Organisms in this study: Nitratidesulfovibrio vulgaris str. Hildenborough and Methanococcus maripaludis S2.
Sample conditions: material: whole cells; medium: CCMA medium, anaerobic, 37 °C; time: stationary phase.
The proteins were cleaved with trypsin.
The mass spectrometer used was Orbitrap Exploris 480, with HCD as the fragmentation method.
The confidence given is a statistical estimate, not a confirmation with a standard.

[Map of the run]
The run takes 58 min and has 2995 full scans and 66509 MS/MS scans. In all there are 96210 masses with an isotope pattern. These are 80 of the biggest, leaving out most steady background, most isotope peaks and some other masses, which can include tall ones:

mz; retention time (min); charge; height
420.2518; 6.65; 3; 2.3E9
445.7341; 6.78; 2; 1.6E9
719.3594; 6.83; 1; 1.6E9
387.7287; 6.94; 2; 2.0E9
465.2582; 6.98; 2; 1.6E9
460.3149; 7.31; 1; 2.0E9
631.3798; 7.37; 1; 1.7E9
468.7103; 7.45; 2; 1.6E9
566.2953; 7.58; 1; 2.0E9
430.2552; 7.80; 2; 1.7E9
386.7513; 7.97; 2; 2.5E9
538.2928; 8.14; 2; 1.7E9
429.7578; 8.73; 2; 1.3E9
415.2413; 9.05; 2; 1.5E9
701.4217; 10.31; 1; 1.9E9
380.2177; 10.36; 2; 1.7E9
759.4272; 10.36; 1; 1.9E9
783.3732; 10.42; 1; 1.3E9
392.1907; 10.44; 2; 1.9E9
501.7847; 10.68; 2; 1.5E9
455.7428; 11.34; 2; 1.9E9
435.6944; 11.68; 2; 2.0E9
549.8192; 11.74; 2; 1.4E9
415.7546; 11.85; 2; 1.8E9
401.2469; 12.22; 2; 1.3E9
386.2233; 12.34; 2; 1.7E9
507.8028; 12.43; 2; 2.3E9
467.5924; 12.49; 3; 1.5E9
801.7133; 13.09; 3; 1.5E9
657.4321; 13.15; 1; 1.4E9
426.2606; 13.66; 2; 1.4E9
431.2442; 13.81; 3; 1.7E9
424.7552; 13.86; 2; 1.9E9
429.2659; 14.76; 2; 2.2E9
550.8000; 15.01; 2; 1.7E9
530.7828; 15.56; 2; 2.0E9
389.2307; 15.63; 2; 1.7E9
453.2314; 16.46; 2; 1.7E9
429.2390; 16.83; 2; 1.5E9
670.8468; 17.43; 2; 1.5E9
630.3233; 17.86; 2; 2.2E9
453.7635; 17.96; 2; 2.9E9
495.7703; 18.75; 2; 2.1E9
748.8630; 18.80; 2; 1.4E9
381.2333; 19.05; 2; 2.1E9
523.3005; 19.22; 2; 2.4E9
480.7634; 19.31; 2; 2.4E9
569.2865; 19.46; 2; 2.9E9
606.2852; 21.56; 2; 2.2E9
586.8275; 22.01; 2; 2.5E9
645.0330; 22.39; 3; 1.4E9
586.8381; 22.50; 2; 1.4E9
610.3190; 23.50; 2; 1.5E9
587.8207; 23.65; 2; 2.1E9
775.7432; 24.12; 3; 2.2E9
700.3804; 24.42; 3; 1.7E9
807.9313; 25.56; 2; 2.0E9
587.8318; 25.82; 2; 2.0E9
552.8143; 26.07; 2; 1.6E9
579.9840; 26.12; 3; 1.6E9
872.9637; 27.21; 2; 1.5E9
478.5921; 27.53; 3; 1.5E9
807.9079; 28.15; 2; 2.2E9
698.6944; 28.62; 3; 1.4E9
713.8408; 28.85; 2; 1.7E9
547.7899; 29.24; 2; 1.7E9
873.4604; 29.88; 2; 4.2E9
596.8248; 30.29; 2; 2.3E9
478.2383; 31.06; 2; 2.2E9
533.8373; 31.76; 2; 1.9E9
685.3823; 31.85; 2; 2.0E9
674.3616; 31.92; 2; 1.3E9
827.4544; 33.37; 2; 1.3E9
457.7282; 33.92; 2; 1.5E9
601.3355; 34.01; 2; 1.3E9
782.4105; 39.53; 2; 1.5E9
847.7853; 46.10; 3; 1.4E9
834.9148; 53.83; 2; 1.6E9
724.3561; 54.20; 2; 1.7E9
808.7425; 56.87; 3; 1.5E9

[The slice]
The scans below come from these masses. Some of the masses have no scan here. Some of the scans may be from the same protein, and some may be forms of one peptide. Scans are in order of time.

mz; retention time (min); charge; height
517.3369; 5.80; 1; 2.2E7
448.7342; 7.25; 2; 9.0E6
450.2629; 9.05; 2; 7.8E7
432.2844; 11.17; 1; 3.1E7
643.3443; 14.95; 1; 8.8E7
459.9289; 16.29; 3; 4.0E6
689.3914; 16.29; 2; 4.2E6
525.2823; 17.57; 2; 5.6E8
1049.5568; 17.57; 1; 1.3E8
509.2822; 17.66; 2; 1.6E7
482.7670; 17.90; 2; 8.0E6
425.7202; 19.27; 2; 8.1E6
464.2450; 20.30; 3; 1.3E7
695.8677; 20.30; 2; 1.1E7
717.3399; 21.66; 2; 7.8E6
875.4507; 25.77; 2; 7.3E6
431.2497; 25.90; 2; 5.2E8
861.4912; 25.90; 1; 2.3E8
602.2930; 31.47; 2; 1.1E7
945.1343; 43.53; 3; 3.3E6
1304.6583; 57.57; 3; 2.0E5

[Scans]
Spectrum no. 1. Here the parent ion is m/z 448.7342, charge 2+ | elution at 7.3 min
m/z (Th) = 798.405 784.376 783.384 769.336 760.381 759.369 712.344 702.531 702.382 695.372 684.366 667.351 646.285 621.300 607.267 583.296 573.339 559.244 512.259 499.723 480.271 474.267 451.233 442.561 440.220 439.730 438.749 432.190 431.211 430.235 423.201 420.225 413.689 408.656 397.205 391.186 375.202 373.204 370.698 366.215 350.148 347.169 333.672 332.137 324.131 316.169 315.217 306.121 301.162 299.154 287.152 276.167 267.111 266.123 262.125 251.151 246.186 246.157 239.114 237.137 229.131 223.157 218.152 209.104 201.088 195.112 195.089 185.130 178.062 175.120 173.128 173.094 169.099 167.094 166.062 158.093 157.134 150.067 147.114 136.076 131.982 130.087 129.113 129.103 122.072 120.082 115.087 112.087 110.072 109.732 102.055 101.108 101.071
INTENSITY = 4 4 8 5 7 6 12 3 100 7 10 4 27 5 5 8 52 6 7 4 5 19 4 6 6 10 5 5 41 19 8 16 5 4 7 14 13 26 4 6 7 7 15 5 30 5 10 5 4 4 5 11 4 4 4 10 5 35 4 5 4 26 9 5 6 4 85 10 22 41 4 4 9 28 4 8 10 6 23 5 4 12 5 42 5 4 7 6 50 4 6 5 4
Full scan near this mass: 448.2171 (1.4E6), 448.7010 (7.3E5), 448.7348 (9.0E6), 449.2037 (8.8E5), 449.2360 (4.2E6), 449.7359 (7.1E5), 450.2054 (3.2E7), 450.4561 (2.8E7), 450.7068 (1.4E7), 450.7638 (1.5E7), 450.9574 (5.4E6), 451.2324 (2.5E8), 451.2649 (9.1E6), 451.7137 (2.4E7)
Peptide: GHEVVEAR
Estimated confidence: almost certain
Could also be: -
Matched peaks:
| m/z | ion |
|---|---|
| 702.382 | y(6) |
| 195.089 | b(2) |
| 573.339 | y(5) |
| 110.072 | immonium H |
| 175.120 | y(1) |
| 246.157 | y(2) |
| 324.131 | b(3) |
| 167.094 | a(2) |
| 474.267 | y(4) |
| 420.225 | y(7)++ |
| 375.202 | y(3) |
| 439.730 | precursor-H2O++ |
| 684.366 | y(6)-H2O |
| 158.093 | y(1)-NH3 |
| 423.201 | b(4) |
| 112.087 | immonium R-NH3 |
| 440.220 | precursor-NH3++ |
| 201.088 | internal EA |
| 102.055 | immonium E |
| 306.121 | b(3)-H2O |
| 129.113 | immonium R |
| 267.111 | internal HE |
| 173.094 | internal EA-CO |
| 229.131 | y(2)-NH3 |
| 239.114 | internal HE-CO |

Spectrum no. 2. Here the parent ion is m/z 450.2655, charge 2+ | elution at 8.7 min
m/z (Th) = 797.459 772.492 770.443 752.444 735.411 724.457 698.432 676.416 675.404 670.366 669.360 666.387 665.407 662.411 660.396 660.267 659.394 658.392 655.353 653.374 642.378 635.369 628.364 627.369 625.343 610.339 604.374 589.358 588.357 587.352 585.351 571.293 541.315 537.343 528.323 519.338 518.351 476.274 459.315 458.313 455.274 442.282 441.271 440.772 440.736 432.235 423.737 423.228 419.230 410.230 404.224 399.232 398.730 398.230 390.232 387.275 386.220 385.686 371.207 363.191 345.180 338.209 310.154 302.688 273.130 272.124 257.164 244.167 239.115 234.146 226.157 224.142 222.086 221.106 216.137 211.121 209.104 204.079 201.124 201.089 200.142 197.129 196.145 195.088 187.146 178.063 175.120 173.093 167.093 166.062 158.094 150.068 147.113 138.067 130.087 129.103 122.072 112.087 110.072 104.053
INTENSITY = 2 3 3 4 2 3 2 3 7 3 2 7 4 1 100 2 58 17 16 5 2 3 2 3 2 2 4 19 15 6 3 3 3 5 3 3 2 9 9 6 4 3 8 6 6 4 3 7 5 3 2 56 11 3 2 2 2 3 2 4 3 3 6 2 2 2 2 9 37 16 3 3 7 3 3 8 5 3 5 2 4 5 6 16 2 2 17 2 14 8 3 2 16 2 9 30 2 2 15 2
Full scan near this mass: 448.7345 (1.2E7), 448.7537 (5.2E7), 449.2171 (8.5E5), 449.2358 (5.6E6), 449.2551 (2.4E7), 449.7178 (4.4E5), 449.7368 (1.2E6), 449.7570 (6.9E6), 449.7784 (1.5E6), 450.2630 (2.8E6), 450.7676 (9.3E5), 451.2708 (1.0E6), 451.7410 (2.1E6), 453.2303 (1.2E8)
Peptide: [-17.0265]-QLAKLESK
Estimated confidence: highly likely
Could also be: -
Matched peaks:
| m/z | ion |
|---|---|
| 129.103 | y(1)-H2O |
| 147.113 | y(1) |
| 234.146 | y(2) |
| 130.087 | y(1)-NH3 |
| 476.274 | y(4) |
| 666.387 | b(6) |
| 675.404 | y(6) |
| 537.343 | b(5) |
| 197.129 | a(2) |
| 363.191 | y(3) |
| 604.374 | y(5) |
| 338.209 | y(6)++ |
| 216.137 | y(2)-H2O |
| 345.180 | y(3)-H2O |
| 519.338 | b(5)-H2O |
| 302.688 | y(5)++ |
| 735.411 | b(7)-H2O |

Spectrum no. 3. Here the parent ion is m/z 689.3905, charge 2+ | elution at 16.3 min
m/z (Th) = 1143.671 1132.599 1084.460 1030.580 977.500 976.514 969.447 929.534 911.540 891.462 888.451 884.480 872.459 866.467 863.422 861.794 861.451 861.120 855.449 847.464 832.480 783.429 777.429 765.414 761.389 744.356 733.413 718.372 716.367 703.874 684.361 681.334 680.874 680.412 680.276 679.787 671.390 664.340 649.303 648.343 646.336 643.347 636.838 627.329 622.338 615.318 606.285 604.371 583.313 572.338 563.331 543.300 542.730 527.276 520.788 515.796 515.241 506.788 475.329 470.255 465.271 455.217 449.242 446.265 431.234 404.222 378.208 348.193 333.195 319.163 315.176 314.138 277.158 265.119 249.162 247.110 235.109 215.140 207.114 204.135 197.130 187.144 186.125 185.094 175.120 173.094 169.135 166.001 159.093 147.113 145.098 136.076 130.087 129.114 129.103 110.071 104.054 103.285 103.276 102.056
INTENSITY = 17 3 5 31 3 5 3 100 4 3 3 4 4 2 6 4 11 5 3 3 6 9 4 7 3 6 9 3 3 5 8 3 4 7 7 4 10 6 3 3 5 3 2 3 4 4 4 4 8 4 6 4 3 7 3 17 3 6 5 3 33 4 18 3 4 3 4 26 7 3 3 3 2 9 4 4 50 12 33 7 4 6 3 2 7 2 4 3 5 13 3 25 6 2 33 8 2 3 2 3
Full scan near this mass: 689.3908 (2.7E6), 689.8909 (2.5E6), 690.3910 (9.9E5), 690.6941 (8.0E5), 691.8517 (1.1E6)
Peptide: AYLTPVEEKTVK
Estimated confidence: almost certain
Could also be: -
Matched peaks:
| m/z | ion |
|---|---|
| 929.534 | y(8) |
| 235.109 | b(2) |
| 465.271 | y(8)++ |
| 129.103 | y(1)-H2O |
| 207.114 | a(2) |
| 1030.580 | y(9) |
| 348.193 | b(3) |
| 136.076 | immonium Y |
| 449.242 | b(4) |
| 515.796 | y(9)++ |
| 1143.671 | y(10) |
| 147.113 | y(1) |
| 215.140 | internal LT |
| 733.413 | y(6) |
| 583.313 | internal PVEEK |
| 684.361 | internal PVEEKT |
| 187.144 | internal LT-CO |
| 130.087 | y(1)-NH3 |
| 832.480 | y(7) |
| 563.331 | y(10)-H2O++ |
| 506.788 | y(9)-H2O++ |
| 475.329 | y(4) |
| 680.874 | precursor-NH3++ |
| 169.135 | internal PV-CO |
| 455.217 | internal PVEE |
| 249.162 | internal YL-CO |
| 604.371 | y(5) |
| 197.130 | internal PV |
| 572.338 | y(10)++ |
| 431.234 | b(4)-H2O |
| 1132.599 | b(10) |
| 102.056 | immonium E |
| 277.158 | internal YL |

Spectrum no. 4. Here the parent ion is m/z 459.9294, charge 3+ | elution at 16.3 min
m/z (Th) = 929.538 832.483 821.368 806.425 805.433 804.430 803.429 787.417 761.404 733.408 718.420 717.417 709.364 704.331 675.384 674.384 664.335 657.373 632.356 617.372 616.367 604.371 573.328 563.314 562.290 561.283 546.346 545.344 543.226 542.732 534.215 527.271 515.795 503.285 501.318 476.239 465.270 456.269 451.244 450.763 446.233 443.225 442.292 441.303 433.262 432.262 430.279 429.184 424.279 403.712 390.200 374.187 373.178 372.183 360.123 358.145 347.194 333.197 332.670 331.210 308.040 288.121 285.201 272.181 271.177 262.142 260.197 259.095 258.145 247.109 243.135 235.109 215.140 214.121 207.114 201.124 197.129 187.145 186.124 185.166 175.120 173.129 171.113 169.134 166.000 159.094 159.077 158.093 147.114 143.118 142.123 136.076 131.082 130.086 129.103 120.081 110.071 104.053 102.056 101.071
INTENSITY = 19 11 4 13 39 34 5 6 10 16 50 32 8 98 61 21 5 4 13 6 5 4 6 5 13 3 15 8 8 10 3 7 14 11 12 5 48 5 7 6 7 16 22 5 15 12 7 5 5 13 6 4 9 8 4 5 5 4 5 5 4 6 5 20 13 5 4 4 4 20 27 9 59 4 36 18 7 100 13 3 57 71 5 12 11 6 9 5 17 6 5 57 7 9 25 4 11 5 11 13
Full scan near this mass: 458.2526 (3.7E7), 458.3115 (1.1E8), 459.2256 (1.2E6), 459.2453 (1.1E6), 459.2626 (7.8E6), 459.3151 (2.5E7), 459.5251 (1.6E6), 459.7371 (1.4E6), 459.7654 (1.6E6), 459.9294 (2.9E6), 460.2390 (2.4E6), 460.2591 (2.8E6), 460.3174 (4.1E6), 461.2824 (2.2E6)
The same neutral mass as scan 3, at another charge and at about the same time. Recurring here: that scan's b(2), y(1), y(5), y(6), y(7), y(8), y(8)++ and y(9)++.
Peptide: AYLTPVEEKTVK
Estimated confidence: almost certain
Could also be: -
Matched peaks:
| m/z | ion |
|---|---|
| 136.076 | immonium Y |
| 465.270 | y(8)++ |
| 207.114 | a(2) |
| 129.103 | y(1)-H2O |
| 929.538 | y(8) |
| 147.114 | y(1) |
| 733.408 | y(6) |
| 515.795 | y(9)++ |
| 832.483 | y(7) |
| 102.056 | immonium E |
| 235.109 | b(2) |
| 130.086 | y(1)-NH3 |
| 456.269 | y(8)-H2O++ |
| 604.371 | y(5) |

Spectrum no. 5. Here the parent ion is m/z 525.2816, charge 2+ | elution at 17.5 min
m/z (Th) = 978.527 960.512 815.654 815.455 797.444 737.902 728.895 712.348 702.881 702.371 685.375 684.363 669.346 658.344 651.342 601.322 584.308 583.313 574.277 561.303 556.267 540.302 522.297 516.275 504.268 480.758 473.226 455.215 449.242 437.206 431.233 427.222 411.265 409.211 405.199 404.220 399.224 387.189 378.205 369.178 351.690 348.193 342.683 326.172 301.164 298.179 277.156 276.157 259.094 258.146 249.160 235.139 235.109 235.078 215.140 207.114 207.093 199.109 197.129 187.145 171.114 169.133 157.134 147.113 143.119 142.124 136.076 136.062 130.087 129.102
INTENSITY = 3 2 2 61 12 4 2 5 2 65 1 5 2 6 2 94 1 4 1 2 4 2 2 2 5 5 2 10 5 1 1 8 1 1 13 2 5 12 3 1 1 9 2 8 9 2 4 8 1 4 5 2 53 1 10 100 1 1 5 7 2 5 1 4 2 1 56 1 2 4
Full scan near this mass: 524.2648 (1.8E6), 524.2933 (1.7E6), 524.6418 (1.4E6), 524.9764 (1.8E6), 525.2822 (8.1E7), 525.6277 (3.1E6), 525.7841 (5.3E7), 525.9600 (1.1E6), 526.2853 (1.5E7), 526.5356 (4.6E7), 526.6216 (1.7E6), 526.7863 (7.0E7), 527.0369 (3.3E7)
Relative to scan 4, this peptide measures about 328.22 Da lighter. The peaks in common include scan 4's b(2) and y(1). Shifted by that mass, divided by the ion's charge: that scan's y(5) to 276.157 (y(2) here), y(6) to 405.199 (y(3) here), y(7) to 504.268 (y(4) here), y(8) to 601.322 (y(5) here), y(8)++ to 301.164 (y(5)++ here).
Peptide: AYLTPVEEK
Estimated confidence: almost certain
Could also be: -
Matched peaks:
| m/z | ion |
|---|---|
| 207.114 | a(2) |
| 601.322 | y(5) |
| 702.371 | y(6) |
| 815.455 | y(7) |
| 136.076 | immonium Y |
| 235.109 | b(2) |
| 405.199 | y(3) |
| 387.189 | y(3)-H2O |
| 797.444 | y(7)-H2O |
| 215.140 | internal LT |
| 455.215 | internal PVEE |
| 348.193 | b(3) |
| 301.164 | y(5)++ |
| 326.172 | internal PVE |
| 276.157 | y(2) |
| 427.222 | internal TPVE |
| 187.145 | internal LT-CO |
| 169.133 | internal PV-CO |
| 684.363 | y(6)-H2O |
| 197.129 | internal PV |
| 249.160 | internal YL-CO |
| 480.758 | y(8)-H2O++ |
| 449.242 | b(4) |
| 399.224 | y(7)-H2O++ |
| 504.268 | y(4) |
| 129.102 | y(1)-H2O |
| 277.156 | internal YL |
| 147.113 | y(1) |
| 258.146 | y(2)-H2O |
| 583.313 | y(5)-H2O |
| 978.527 | y(8) |
| 378.205 | internal YLT |
| 516.275 | precursor-H2O++ |
| 342.683 | y(6)-H2O++ |
| 298.179 | internal TPV |
| 171.114 | internal TP-CO |
| 960.512 | y(8)-H2O |
| 130.087 | y(1)-NH3 |
| 259.094 | internal EE |
| 199.109 | internal TP |
| 351.690 | y(6)++ |
| 431.233 | b(4)-H2O |
| 411.265 | internal LTPV |

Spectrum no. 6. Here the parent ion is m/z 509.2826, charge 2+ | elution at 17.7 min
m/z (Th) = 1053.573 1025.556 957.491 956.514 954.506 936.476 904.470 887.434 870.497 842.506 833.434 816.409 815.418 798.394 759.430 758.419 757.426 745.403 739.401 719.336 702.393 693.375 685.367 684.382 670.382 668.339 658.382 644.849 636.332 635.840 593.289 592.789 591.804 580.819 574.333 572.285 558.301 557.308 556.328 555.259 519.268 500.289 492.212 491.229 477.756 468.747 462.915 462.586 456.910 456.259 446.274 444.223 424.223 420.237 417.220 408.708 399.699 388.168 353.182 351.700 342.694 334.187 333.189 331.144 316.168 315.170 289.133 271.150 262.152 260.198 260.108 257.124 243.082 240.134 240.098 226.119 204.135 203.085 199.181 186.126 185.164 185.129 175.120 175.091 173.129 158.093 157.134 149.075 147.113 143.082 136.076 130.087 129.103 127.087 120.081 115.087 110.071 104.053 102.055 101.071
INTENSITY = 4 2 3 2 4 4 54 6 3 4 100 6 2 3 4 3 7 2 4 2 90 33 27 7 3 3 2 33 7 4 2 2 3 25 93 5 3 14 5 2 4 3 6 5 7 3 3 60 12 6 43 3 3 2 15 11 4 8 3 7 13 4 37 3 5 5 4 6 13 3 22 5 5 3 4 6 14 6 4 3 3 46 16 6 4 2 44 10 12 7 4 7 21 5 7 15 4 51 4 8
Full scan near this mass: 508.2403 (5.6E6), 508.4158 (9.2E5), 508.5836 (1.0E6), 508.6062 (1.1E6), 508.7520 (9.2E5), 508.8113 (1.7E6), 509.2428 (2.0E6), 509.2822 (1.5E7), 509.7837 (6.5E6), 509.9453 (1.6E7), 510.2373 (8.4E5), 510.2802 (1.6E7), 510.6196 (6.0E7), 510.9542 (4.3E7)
Peptide: LAMQQIASR
Estimated confidence: almost certain
Could also be: -
Matched peaks:
| m/z | ion |
|---|---|
| 833.434 | y(7) |
| 574.333 | y(5) |
| 702.393 | y(6) |
| 904.470 | y(8) |
| 104.053 | immonium M |
| 185.129 | b(2) |
| 157.134 | a(2) |
| 446.274 | y(4) |
| 333.189 | y(3) |
| 685.367 | b(6) |
| 260.108 | internal MQ |
| 175.120 | y(1) |
| 417.220 | y(7)++ |
| 557.308 | y(5)-NH3 |
| 342.694 | y(6)-H2O++ |
| 262.152 | y(2) |
| 408.708 | y(7)-NH3++ |
| 101.071 | immonium Q |
| 388.168 | internal MQQ |
| 684.382 | y(6)-H2O |
| 351.700 | y(6)++ |
| 175.091 | internal AM-CO |
| 203.085 | internal AM |
| 816.409 | y(7)-NH3 |
| 556.328 | y(5)-H2O |
| 316.168 | b(3) |
| 257.124 | internal QQ |
| 572.285 | b(5) |
| 331.144 | internal AMQ |
| 555.259 | b(5)-NH3 |
| 815.418 | y(7)-H2O |
| 158.093 | y(1)-NH3 |

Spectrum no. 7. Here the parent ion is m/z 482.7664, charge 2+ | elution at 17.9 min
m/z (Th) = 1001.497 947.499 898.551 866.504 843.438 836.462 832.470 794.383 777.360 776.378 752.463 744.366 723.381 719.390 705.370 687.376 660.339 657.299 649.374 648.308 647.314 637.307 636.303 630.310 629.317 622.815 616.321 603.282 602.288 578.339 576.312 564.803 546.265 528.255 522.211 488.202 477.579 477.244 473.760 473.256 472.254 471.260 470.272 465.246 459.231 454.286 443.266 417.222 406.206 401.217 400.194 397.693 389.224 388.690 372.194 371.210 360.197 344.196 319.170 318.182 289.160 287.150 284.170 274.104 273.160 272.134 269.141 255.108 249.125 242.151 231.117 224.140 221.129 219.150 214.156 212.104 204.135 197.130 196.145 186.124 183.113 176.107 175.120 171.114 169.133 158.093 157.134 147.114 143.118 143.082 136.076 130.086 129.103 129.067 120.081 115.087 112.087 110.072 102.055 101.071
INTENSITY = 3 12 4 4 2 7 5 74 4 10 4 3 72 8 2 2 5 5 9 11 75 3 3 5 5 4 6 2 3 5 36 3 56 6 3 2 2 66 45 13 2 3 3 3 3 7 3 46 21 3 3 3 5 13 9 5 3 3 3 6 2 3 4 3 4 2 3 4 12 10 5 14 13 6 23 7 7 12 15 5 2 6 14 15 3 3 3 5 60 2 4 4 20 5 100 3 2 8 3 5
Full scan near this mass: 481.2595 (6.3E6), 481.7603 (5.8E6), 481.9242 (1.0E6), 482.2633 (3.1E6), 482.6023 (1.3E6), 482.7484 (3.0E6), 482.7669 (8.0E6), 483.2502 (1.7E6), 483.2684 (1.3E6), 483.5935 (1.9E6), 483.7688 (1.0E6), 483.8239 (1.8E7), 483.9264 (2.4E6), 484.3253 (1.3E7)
Peptide: QLFVASSGR
Estimated confidence: almost certain
Could also be: -
Matched peaks:
| m/z | ion |
|---|---|
| 120.081 | immonium F |
| 723.381 | y(7) |
| 477.244 | y(5) |
| 473.760 | precursor-H2O++ |
| 576.312 | y(6) |
| 214.156 | a(2) |
| 406.206 | y(4) |
| 175.120 | y(1) |
| 224.140 | b(2)-H2O |
| 242.151 | b(2) |
| 372.194 | b(3)-NH3 |
| 836.462 | y(8) |
| 101.071 | a(1) |
| 389.224 | b(3) |
| 371.210 | b(3)-H2O |
| 319.170 | y(3) |
| 459.231 | y(5)-H2O |
| 471.260 | b(4)-NH3 |
| 158.093 | y(1)-NH3 |
| 705.370 | y(7)-H2O |
| 112.087 | immonium R-NH3 |
Another precursor seems to contribute: GIFTEGANR, 2+, precursor 482.75. Ions: b(2) 171.114, y(2) 289.160, b(3) 318.182, y(3) 360.197, y(4) 417.222, y(5) 546.265, y(6) 647.314, y(7) 794.383

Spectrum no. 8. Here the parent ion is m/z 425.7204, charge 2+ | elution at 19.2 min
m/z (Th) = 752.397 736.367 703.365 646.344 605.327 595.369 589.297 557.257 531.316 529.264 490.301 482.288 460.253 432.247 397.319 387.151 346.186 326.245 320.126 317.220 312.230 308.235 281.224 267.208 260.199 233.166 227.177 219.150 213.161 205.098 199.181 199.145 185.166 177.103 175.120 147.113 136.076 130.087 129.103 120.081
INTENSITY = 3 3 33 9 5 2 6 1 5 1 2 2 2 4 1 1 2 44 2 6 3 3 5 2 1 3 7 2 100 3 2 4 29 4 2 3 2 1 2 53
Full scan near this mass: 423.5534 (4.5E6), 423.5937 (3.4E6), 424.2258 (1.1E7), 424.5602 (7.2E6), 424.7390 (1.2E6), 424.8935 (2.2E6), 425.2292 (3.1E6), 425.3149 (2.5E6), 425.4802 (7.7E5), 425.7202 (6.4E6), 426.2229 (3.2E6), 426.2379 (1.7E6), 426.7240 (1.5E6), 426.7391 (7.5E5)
Peptide: FGDVDGLK
Estimated confidence: almost certain
Could also be: -
Matched peaks:
| m/z | ion |
|---|---|
| 120.081 | immonium F |
| 703.365 | y(7) |
| 646.344 | y(6) |
| 317.220 | y(3) |
| 531.316 | y(5) |
| 177.103 | a(2) |
| 432.247 | y(4) |
| 205.098 | b(2) |
| 147.113 | y(1) |
| 129.103 | y(1)-H2O |
| 320.126 | b(3) |
| 387.151 | internal GDVD |
| 130.087 | y(1)-NH3 |
| 260.199 | y(2) |

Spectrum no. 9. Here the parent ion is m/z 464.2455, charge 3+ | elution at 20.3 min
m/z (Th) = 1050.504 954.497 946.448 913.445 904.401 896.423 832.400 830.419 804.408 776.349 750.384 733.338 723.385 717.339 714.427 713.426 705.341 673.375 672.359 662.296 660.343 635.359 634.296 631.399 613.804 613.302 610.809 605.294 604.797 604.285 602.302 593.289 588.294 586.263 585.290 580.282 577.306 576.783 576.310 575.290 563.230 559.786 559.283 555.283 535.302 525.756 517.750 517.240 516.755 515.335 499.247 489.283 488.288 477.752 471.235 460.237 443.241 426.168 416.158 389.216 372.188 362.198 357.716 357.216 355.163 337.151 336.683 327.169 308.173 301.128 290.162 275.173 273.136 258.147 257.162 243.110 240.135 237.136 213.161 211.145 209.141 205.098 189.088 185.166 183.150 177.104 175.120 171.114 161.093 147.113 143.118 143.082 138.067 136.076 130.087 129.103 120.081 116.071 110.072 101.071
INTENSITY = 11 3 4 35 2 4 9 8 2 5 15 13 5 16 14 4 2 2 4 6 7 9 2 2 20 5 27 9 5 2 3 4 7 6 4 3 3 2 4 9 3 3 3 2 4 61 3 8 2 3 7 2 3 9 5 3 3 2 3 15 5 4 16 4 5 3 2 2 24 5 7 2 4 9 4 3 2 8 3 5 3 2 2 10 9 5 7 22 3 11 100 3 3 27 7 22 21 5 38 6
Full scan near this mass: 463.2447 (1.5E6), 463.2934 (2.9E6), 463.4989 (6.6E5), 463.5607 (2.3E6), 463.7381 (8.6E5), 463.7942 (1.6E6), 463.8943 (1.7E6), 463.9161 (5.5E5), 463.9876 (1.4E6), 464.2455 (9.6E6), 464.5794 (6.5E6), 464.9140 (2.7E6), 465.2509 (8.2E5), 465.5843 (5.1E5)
Peptide: AVAVHYDFVNQK
Estimated confidence: almost certain
Could also be: -
Matched peaks:
| m/z | ion |
|---|---|
| 143.118 | a(2) |
| 525.756 | y(8)++ |
| 110.072 | immonium H |
| 913.445 | y(7) |
| 136.076 | immonium Y |
| 610.809 | y(10)++ |
| 308.173 | internal AVH |
| 171.114 | b(2) |
| 129.103 | y(1)-H2O |
| 120.081 | immonium F |
| 613.804 | b(11)-H2O++ |
| 750.384 | y(6) |
| 389.216 | y(3) |
| 147.113 | y(1) |
| 1050.504 | y(8) |
| 575.290 | y(9)++ |
| 635.359 | y(5) |
| 258.147 | y(2)-NH3 |
| 517.240 | y(8)-NH3++ |
| 237.136 | internal VH |
| 130.087 | y(1)-NH3 |
| 660.343 | y(11)++ |
| 101.071 | immonium Q |
| 301.128 | internal HY |
| 372.188 | y(3)-NH3 |
| 471.235 | internal AVHY |
| 896.423 | y(7)-NH3 |
| 273.136 | internal HY-CO |
| 257.162 | y(2)-H2O |
| 416.158 | internal HYD |
| 209.141 | internal VH-CO |
| 563.230 | internal HYDF |
| 488.288 | y(4) |
| 243.110 | internal NQ |
| 426.168 | internal YDF |
| 516.755 | y(8)-H2O++ |
| 275.173 | y(2) |

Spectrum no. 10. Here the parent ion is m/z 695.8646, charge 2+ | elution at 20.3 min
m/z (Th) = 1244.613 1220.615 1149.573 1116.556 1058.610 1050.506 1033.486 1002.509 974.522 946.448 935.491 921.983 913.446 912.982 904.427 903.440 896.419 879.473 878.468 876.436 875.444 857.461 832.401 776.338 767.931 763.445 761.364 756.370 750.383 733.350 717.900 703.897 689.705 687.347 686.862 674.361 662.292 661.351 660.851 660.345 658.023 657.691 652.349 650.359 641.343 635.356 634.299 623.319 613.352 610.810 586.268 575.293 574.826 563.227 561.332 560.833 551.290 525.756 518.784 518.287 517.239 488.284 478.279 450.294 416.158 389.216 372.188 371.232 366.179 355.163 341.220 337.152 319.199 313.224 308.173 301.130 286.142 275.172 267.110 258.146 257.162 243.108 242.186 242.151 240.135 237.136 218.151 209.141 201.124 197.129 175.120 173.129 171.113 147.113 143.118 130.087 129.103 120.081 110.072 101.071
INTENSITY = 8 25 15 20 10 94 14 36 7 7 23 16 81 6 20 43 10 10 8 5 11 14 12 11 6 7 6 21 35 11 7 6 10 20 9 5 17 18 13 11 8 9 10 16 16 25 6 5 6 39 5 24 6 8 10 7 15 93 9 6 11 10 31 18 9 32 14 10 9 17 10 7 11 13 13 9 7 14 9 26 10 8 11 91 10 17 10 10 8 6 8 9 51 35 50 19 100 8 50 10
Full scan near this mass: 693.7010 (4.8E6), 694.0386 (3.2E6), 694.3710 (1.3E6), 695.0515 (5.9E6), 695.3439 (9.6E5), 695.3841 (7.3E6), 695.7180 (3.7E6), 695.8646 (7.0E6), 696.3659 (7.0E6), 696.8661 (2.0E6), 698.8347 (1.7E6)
The same neutral mass as scan 9, in a different charge state and at about the same time. The peaks in common include that scan's y(5), y(6), y(7), y(8), y(8)++, y(9)++, y(10)++ and y(11)++.
Peptide: AVAVHYDFVNQK
Estimated confidence: almost certain
Could also be: -
Matched peaks:
| m/z | ion |
|---|---|
| 129.103 | y(1)-H2O |
| 1050.506 | y(8) |
| 525.756 | y(8)++ |
| 242.151 | b(3) |
| 913.446 | y(7) |
| 171.113 | b(2) |
| 143.118 | a(2) |
| 110.072 | immonium H |
| 903.440 | b(8) |
| 610.810 | y(10)++ |
| 1002.509 | b(9) |
| 750.383 | y(6) |
| 147.113 | y(1) |
| 389.216 | y(3) |
| 478.279 | b(5) |
| 258.146 | y(2)-NH3 |
| 635.356 | y(5) |
| 1220.615 | y(10) |
| 575.293 | y(9)++ |
| 756.370 | b(7) |
| 687.347 | precursor-NH3++ |
| 1116.556 | b(10) |
| 130.087 | y(1)-NH3 |
| 661.351 | y(11)++ iso2 |
| 237.136 | internal VH |
| 641.343 | b(6) |
| 1149.573 | y(9) |
| 372.188 | y(3)-NH3 |
| 1033.486 | y(8)-NH3 |
| 275.172 | y(2) |
| 313.224 | a(4) |
| 308.173 | internal AVH |
| 660.851 | y(11)++ iso1 |
| 733.350 | y(6)-NH3 |
| 660.345 | y(11)++ |
| 517.239 | y(8)-NH3++ |
| 875.444 | a(8) |
| 341.220 | b(4) |
| 488.284 | y(4) |
| 257.162 | y(2)-H2O |
| 101.071 | immonium Q |
| 896.419 | y(7)-NH3 |
| 209.141 | internal VH-CO |
| 686.862 | precursor-H2O++ |
| 301.130 | internal HY |
| 416.158 | internal HYD |
| 1244.613 | b(11) |
| 243.108 | internal NQ |
| 563.227 | internal HYDF |
| 120.081 | immonium F |
| 613.352 | a(6) |
Another precursor seems to contribute: LKEHVEKGNLGDIVTMTAK, 3+, precursor 695.05. Ions: y(2) 218.151, b(2) 242.186, y(3) 319.199, b(3) 371.232, y(5) 551.290, y(6) 650.359, y(7) 763.445, y(8) 878.468, y(9) 935.491

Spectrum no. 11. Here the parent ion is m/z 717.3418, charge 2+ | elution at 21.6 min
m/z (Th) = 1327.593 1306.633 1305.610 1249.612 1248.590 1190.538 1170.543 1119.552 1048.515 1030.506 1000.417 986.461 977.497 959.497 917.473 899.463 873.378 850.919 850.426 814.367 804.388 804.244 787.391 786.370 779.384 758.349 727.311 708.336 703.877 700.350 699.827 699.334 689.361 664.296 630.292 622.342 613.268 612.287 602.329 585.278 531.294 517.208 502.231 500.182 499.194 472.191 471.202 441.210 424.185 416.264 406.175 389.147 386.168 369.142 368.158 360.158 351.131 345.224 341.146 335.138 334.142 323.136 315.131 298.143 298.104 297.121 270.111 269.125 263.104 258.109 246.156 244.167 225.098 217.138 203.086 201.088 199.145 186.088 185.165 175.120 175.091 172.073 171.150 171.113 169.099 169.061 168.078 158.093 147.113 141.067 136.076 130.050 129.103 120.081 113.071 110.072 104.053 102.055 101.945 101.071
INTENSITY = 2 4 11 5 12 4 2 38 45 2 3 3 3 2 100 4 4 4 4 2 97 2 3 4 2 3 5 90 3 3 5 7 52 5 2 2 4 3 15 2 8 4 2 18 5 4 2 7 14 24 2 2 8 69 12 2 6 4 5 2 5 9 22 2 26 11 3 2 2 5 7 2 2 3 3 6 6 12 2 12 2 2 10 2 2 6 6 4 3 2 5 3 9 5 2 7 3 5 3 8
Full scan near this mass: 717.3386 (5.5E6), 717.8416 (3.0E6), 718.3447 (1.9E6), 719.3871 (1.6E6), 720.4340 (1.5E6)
Peptide: QGEAMLDSADAVAR
Estimated confidence: almost certain
Could also be: -
Matched peaks:
| m/z | ion |
|---|---|
| 917.473 | y(9) |
| 804.388 | y(8) |
| 708.336 | precursor-H2O++ |
| 369.142 | b(4)-NH3 |
| 689.361 | y(7) |
| 1048.515 | y(10) |
| 1119.552 | y(11) |
| 298.104 | b(3)-NH3 |
| 416.264 | y(4) |
| 315.131 | b(3) |
| 500.182 | b(5)-NH3 |
| 602.329 | y(6) |
| 1248.590 | y(12) |
| 368.158 | b(4)-H2O |
| 175.120 | y(1) |
| 186.088 | b(2) |
| 1305.610 | y(13) |
| 297.121 | b(3)-H2O |
| 386.168 | b(4) |
| 531.294 | y(5) |
| 101.071 | a(1) |
| 246.156 | y(2) |
| 169.061 | b(2)-NH3 |
| 168.078 | b(2)-H2O |
| 201.088 | internal EA |
| 727.311 | b(7)-H2O |
| 499.194 | b(5)-H2O |
| 102.055 | immonium E |
| 258.109 | internal GEA |
| 786.370 | y(8)-H2O |
| 345.224 | y(3) |
| 517.208 | b(5) |
| 158.093 | a(2) |
| 899.463 | y(9)-H2O |
| 613.268 | b(6)-NH3 |
| 104.053 | immonium M |
| 1000.417 | b(10)-H2O |
| 612.287 | b(6)-H2O |
| 203.086 | internal AM |
| 360.158 | internal MLD |
| 171.113 | internal AV |
| 630.292 | b(6) |
| 175.091 | internal AM-CO |
| 1030.506 | y(10)-H2O |

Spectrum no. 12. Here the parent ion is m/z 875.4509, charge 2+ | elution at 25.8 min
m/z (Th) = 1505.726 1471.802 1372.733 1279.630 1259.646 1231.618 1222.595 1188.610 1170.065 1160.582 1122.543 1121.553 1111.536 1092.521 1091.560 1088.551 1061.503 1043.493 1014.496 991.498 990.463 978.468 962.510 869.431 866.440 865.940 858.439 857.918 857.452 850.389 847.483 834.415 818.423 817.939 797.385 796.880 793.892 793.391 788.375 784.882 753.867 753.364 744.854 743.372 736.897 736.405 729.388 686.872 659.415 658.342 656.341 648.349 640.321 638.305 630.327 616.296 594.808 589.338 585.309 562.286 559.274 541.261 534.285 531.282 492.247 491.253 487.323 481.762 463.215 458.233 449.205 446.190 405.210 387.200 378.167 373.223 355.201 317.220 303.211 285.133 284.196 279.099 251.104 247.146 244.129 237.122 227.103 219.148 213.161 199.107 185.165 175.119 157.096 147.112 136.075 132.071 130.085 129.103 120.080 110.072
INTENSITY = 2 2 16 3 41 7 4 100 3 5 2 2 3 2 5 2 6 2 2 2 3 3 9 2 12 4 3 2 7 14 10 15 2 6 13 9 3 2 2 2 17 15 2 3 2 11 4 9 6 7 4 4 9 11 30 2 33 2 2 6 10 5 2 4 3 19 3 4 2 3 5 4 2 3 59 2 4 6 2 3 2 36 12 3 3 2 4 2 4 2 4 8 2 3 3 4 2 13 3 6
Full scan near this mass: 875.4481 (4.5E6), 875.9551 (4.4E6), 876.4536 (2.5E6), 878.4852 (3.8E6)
Peptide: DYVIAPEKGEQMLTR
Estimated confidence: almost certain
Could also be: -
Matched peaks:
| m/z | ion |
|---|---|
| 1188.610 | y(10) |
| 378.167 | b(3) |
| 1259.646 | y(11) |
| 279.099 | b(2) |
| 594.808 | y(10)++ |
| 630.327 | y(11)++ |
| 491.253 | b(4) |
| 1372.733 | y(12) |
| 834.415 | y(7) |
| 251.104 | a(2) |
| 866.440 | precursor-H2O++ |
| 736.405 | y(13)++ |
| 962.510 | y(8) |
| 686.872 | y(12)++ |
| 175.119 | y(1) |
| 562.286 | b(5) |
| 817.939 | y(14)++ |
| 1091.560 | y(9) |
| 541.261 | internal PEKGE |
| 227.103 | internal PE |
| 481.762 | y(8)++ |
| 355.201 | internal PEK |
| 185.165 | internal VI-CO |
| 213.161 | internal VI |
| 648.349 | y(5) |
| 136.075 | immonium Y |
| 284.196 | internal VIA |
| 199.107 | internal PE-CO |
| 1471.802 | y(13) |

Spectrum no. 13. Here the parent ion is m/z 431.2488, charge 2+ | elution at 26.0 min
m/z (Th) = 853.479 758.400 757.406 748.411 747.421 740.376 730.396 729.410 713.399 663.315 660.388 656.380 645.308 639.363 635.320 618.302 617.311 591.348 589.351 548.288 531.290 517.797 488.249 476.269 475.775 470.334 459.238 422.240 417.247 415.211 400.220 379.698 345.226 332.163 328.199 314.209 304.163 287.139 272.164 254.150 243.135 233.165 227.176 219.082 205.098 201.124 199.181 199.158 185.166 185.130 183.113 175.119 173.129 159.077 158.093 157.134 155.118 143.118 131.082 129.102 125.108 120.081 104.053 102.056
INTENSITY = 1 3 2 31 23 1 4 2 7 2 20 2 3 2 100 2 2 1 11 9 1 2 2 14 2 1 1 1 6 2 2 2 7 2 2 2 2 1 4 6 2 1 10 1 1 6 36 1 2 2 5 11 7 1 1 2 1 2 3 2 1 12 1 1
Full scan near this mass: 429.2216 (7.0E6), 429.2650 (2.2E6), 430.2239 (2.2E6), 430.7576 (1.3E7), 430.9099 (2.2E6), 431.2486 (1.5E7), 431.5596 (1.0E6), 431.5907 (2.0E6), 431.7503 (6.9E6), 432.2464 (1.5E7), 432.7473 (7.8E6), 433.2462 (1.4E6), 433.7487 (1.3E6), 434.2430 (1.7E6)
Peptide: LLSMLER
Estimated confidence: almost certain
Could also be: -
Matched peaks:
| m/z | ion |
|---|---|
| 635.320 | y(5) |
| 199.181 | a(2) |
| 748.411 | y(6) |
| 175.119 | y(1) |
| 227.176 | b(2) |
| 548.288 | y(4) |
| 173.129 | internal LS-CO |
| 417.247 | y(3) |
| 201.124 | internal LS |
| 183.113 | internal LS-H2O |
| 730.396 | y(6)-H2O |
| 400.220 | y(3)-NH3 |
| 617.311 | y(5)-H2O |
| 243.135 | internal LE |
| 314.209 | b(3) |
| 332.163 | internal LSM |
| 304.163 | y(2) |
| 422.240 | precursor-H2O++ |
| 219.082 | internal SM |
| 102.056 | immonium E |
| 104.053 | immonium M |
| 287.139 | y(2)-NH3 |
| 158.093 | y(1)-NH3 |

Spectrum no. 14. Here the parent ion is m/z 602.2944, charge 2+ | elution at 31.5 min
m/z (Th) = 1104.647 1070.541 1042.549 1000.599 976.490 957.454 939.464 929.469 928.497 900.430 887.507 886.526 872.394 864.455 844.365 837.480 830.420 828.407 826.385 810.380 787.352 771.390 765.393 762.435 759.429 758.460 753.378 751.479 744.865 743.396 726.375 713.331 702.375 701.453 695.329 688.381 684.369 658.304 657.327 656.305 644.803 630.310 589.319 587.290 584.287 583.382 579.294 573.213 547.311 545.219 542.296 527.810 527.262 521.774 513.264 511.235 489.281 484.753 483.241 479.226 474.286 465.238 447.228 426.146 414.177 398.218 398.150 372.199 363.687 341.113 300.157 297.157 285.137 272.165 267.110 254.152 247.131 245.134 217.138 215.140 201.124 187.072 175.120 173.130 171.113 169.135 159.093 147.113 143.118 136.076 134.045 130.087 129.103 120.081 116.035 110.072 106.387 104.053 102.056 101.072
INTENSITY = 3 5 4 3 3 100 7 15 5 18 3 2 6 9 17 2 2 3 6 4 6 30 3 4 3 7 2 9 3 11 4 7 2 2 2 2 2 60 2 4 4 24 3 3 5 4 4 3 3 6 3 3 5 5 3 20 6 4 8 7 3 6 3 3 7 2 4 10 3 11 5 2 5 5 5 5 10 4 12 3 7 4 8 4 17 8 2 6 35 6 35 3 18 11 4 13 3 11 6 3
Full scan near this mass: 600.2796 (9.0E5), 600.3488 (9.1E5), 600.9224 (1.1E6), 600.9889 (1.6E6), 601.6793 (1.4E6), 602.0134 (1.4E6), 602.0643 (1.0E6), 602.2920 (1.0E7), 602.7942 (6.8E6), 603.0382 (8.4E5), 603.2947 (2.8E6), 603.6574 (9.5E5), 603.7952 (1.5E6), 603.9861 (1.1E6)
Peptide: LMEHFIEGID
Estimated confidence: almost certain
Could also be: -
Matched peaks:
| m/z | ion |
|---|---|
| 957.454 | b(8) |
| 658.304 | b(5) |
| 134.045 | y(1) |
| 143.118 | internal GI-CO |
| 771.390 | b(6) |
| 630.310 | a(5) |
| 511.235 | b(4) |
| 900.430 | b(7) |
| 171.113 | internal GI |
| 110.072 | immonium H |
| 217.138 | a(2) |
| 120.081 | immonium F |
| 104.053 | immonium M |
| 743.396 | a(6) |
| 247.131 | y(2) |
| 483.241 | a(4) |
| 414.177 | internal EHF |
| 479.226 | b(8)++ |
| 545.219 | internal MEHF |
| 102.056 | immonium E |
| 1070.541 | b(9) |
| 527.262 | internal EHFI |
| 267.110 | internal EH |
| 300.157 | internal IEG |
| 285.137 | internal HF |
| 1042.549 | a(9) |
| 116.035 | y(1)-H2O |
| 187.072 | internal EG |
| 398.150 | internal MEH |
| 245.134 | b(2) |
| 447.228 | internal FIEG |
| 398.218 | internal HFI |
| 753.378 | b(6)-H2O |
| 830.420 | y(7) |

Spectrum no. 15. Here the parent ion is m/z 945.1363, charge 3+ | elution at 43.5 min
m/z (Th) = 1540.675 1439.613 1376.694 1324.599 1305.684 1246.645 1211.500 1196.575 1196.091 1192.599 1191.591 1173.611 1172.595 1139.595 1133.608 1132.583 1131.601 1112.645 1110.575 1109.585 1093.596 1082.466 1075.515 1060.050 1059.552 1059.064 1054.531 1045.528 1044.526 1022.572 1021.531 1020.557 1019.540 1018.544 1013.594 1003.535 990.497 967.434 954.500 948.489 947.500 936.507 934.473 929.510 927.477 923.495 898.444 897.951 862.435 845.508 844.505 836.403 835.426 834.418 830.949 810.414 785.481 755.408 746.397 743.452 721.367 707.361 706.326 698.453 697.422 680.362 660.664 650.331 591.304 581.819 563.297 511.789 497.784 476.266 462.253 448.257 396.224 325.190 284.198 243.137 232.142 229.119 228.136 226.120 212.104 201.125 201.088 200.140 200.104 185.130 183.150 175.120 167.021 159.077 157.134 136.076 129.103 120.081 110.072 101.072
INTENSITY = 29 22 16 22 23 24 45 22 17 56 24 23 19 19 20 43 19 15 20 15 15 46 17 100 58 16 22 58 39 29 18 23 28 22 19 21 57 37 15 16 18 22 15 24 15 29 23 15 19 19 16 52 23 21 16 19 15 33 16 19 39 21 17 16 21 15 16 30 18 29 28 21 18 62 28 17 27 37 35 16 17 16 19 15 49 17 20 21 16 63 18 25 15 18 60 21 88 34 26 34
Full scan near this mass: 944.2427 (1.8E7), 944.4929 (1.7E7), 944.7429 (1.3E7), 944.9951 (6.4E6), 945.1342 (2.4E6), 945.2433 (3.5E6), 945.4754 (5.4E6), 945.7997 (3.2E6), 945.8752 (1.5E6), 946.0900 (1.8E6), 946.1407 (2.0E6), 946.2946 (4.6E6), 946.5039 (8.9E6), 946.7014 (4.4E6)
Peptide: HGKDTGTILVASLTDLEDMDASSPFGR
Estimated confidence: almost certain
Could also be: -
Matched peaks:
| m/z | ion |
|---|---|
| 476.266 | y(4) |
| 990.497 | b(19)-H2O++ |
| 836.403 | y(8) |
| 1082.466 | y(10) |
| 1211.500 | y(11) |
| 721.367 | y(7) |
| 967.434 | y(9) |
| 284.198 | internal LVA |
| 120.081 | immonium F |
| 755.408 | b(15)++ |
| 650.331 | y(6) |
| 581.819 | b(12)-H2O++ |
| 1022.572 | b(10) |
| 1540.675 | y(14) |
| 923.495 | b(9) |
| 462.253 | b(9)++ |
| 563.297 | y(5) |
| 110.072 | immonium H |
| 175.120 | y(1) |
| 1324.599 | y(12) |
| 1439.613 | y(13) |
| 511.789 | b(10)++ |
| 810.414 | b(8) |
| 232.142 | y(2) |
| 746.397 | b(15)-H2O++ |
| 1093.596 | b(11) |

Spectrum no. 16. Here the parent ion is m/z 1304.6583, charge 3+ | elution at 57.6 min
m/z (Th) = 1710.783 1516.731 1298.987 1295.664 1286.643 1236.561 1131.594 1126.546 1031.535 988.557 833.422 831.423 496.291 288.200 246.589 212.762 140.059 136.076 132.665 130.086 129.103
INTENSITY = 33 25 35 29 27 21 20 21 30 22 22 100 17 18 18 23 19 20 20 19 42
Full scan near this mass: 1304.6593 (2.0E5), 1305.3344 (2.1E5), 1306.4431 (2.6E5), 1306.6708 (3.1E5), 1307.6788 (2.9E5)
Peptide: no confident match

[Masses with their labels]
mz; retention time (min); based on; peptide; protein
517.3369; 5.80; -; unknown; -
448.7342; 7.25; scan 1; GHEVVEAR; Conserved domain protein (Q72D56)
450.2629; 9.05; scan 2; [-17.0265]-QLAKLESK; DUF465 domain-containing protein (Q72CA8)
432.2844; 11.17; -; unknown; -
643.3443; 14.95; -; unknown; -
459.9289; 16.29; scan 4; AYLTPVEEKTVK; DUF465 domain-containing protein (Q72CA8)
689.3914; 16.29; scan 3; AYLTPVEEKTVK; DUF465 domain-containing protein (Q72CA8)
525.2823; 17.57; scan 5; AYLTPVEEK; DUF465 domain-containing protein (Q72CA8)
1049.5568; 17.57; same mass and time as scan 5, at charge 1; AYLTPVEEK; DUF465 domain-containing protein (Q72CA8)
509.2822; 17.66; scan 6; LAMQQIASR; Conserved domain protein (Q72D56)
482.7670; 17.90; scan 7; QLFVASSGR; Conserved domain protein (Q72D56)
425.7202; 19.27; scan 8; FGDVDGLK; Acyl-CoA thioester hydrolase (Q6LZQ7)
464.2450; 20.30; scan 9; AVAVHYDFVNQK; Acyl-CoA thioester hydrolase (Q6LZQ7)
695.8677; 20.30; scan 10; AVAVHYDFVNQK; Acyl-CoA thioester hydrolase (Q6LZQ7)
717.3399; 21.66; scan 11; QGEAMLDSADAVAR; Conserved domain protein (Q72D56)
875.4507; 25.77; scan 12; DYVIAPEKGEQMLTR; Conserved domain protein (Q72D56)
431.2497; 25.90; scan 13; LLSMLER; DUF465 domain-containing protein (Q72CA8)
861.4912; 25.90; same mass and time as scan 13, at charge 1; LLSMLER; DUF465 domain-containing protein (Q72CA8)
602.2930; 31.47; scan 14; LMEHFIEGID; Acyl-CoA thioester hydrolase (Q6LZQ7)
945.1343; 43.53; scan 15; HGKDTGTILVASLTDLEDMDASSPFGR; Conserved domain protein (Q72D56)
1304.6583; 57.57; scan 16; unknown; -

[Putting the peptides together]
- Scans 1, 6, 7, 11, 12 and 15: 6 peptides of Conserved domain protein (DVU_1073, Q72D56, Nitratidesulfovibrio vulgaris). These scans cover residues 40-53, 62-97, 102-109, 113-127 and 184-192 of its 308 residues.
- Scans 2, 3, 4, 5 and 13: 4 peptides of DUF465 domain-containing protein (DVU_1375, Q72CA8, Nitratidesulfovibrio vulgaris). These scans cover residues 32-51 and 64-70 of its 76 residues.
- Scans 8, 9, 10 and 14: 3 peptides of Acyl-CoA thioester hydrolase (MMP0567, Q6LZQ7, Methanococcus maripaludis). These scans cover residues 10-17, 103-114 and 126-135 of its 135 residues.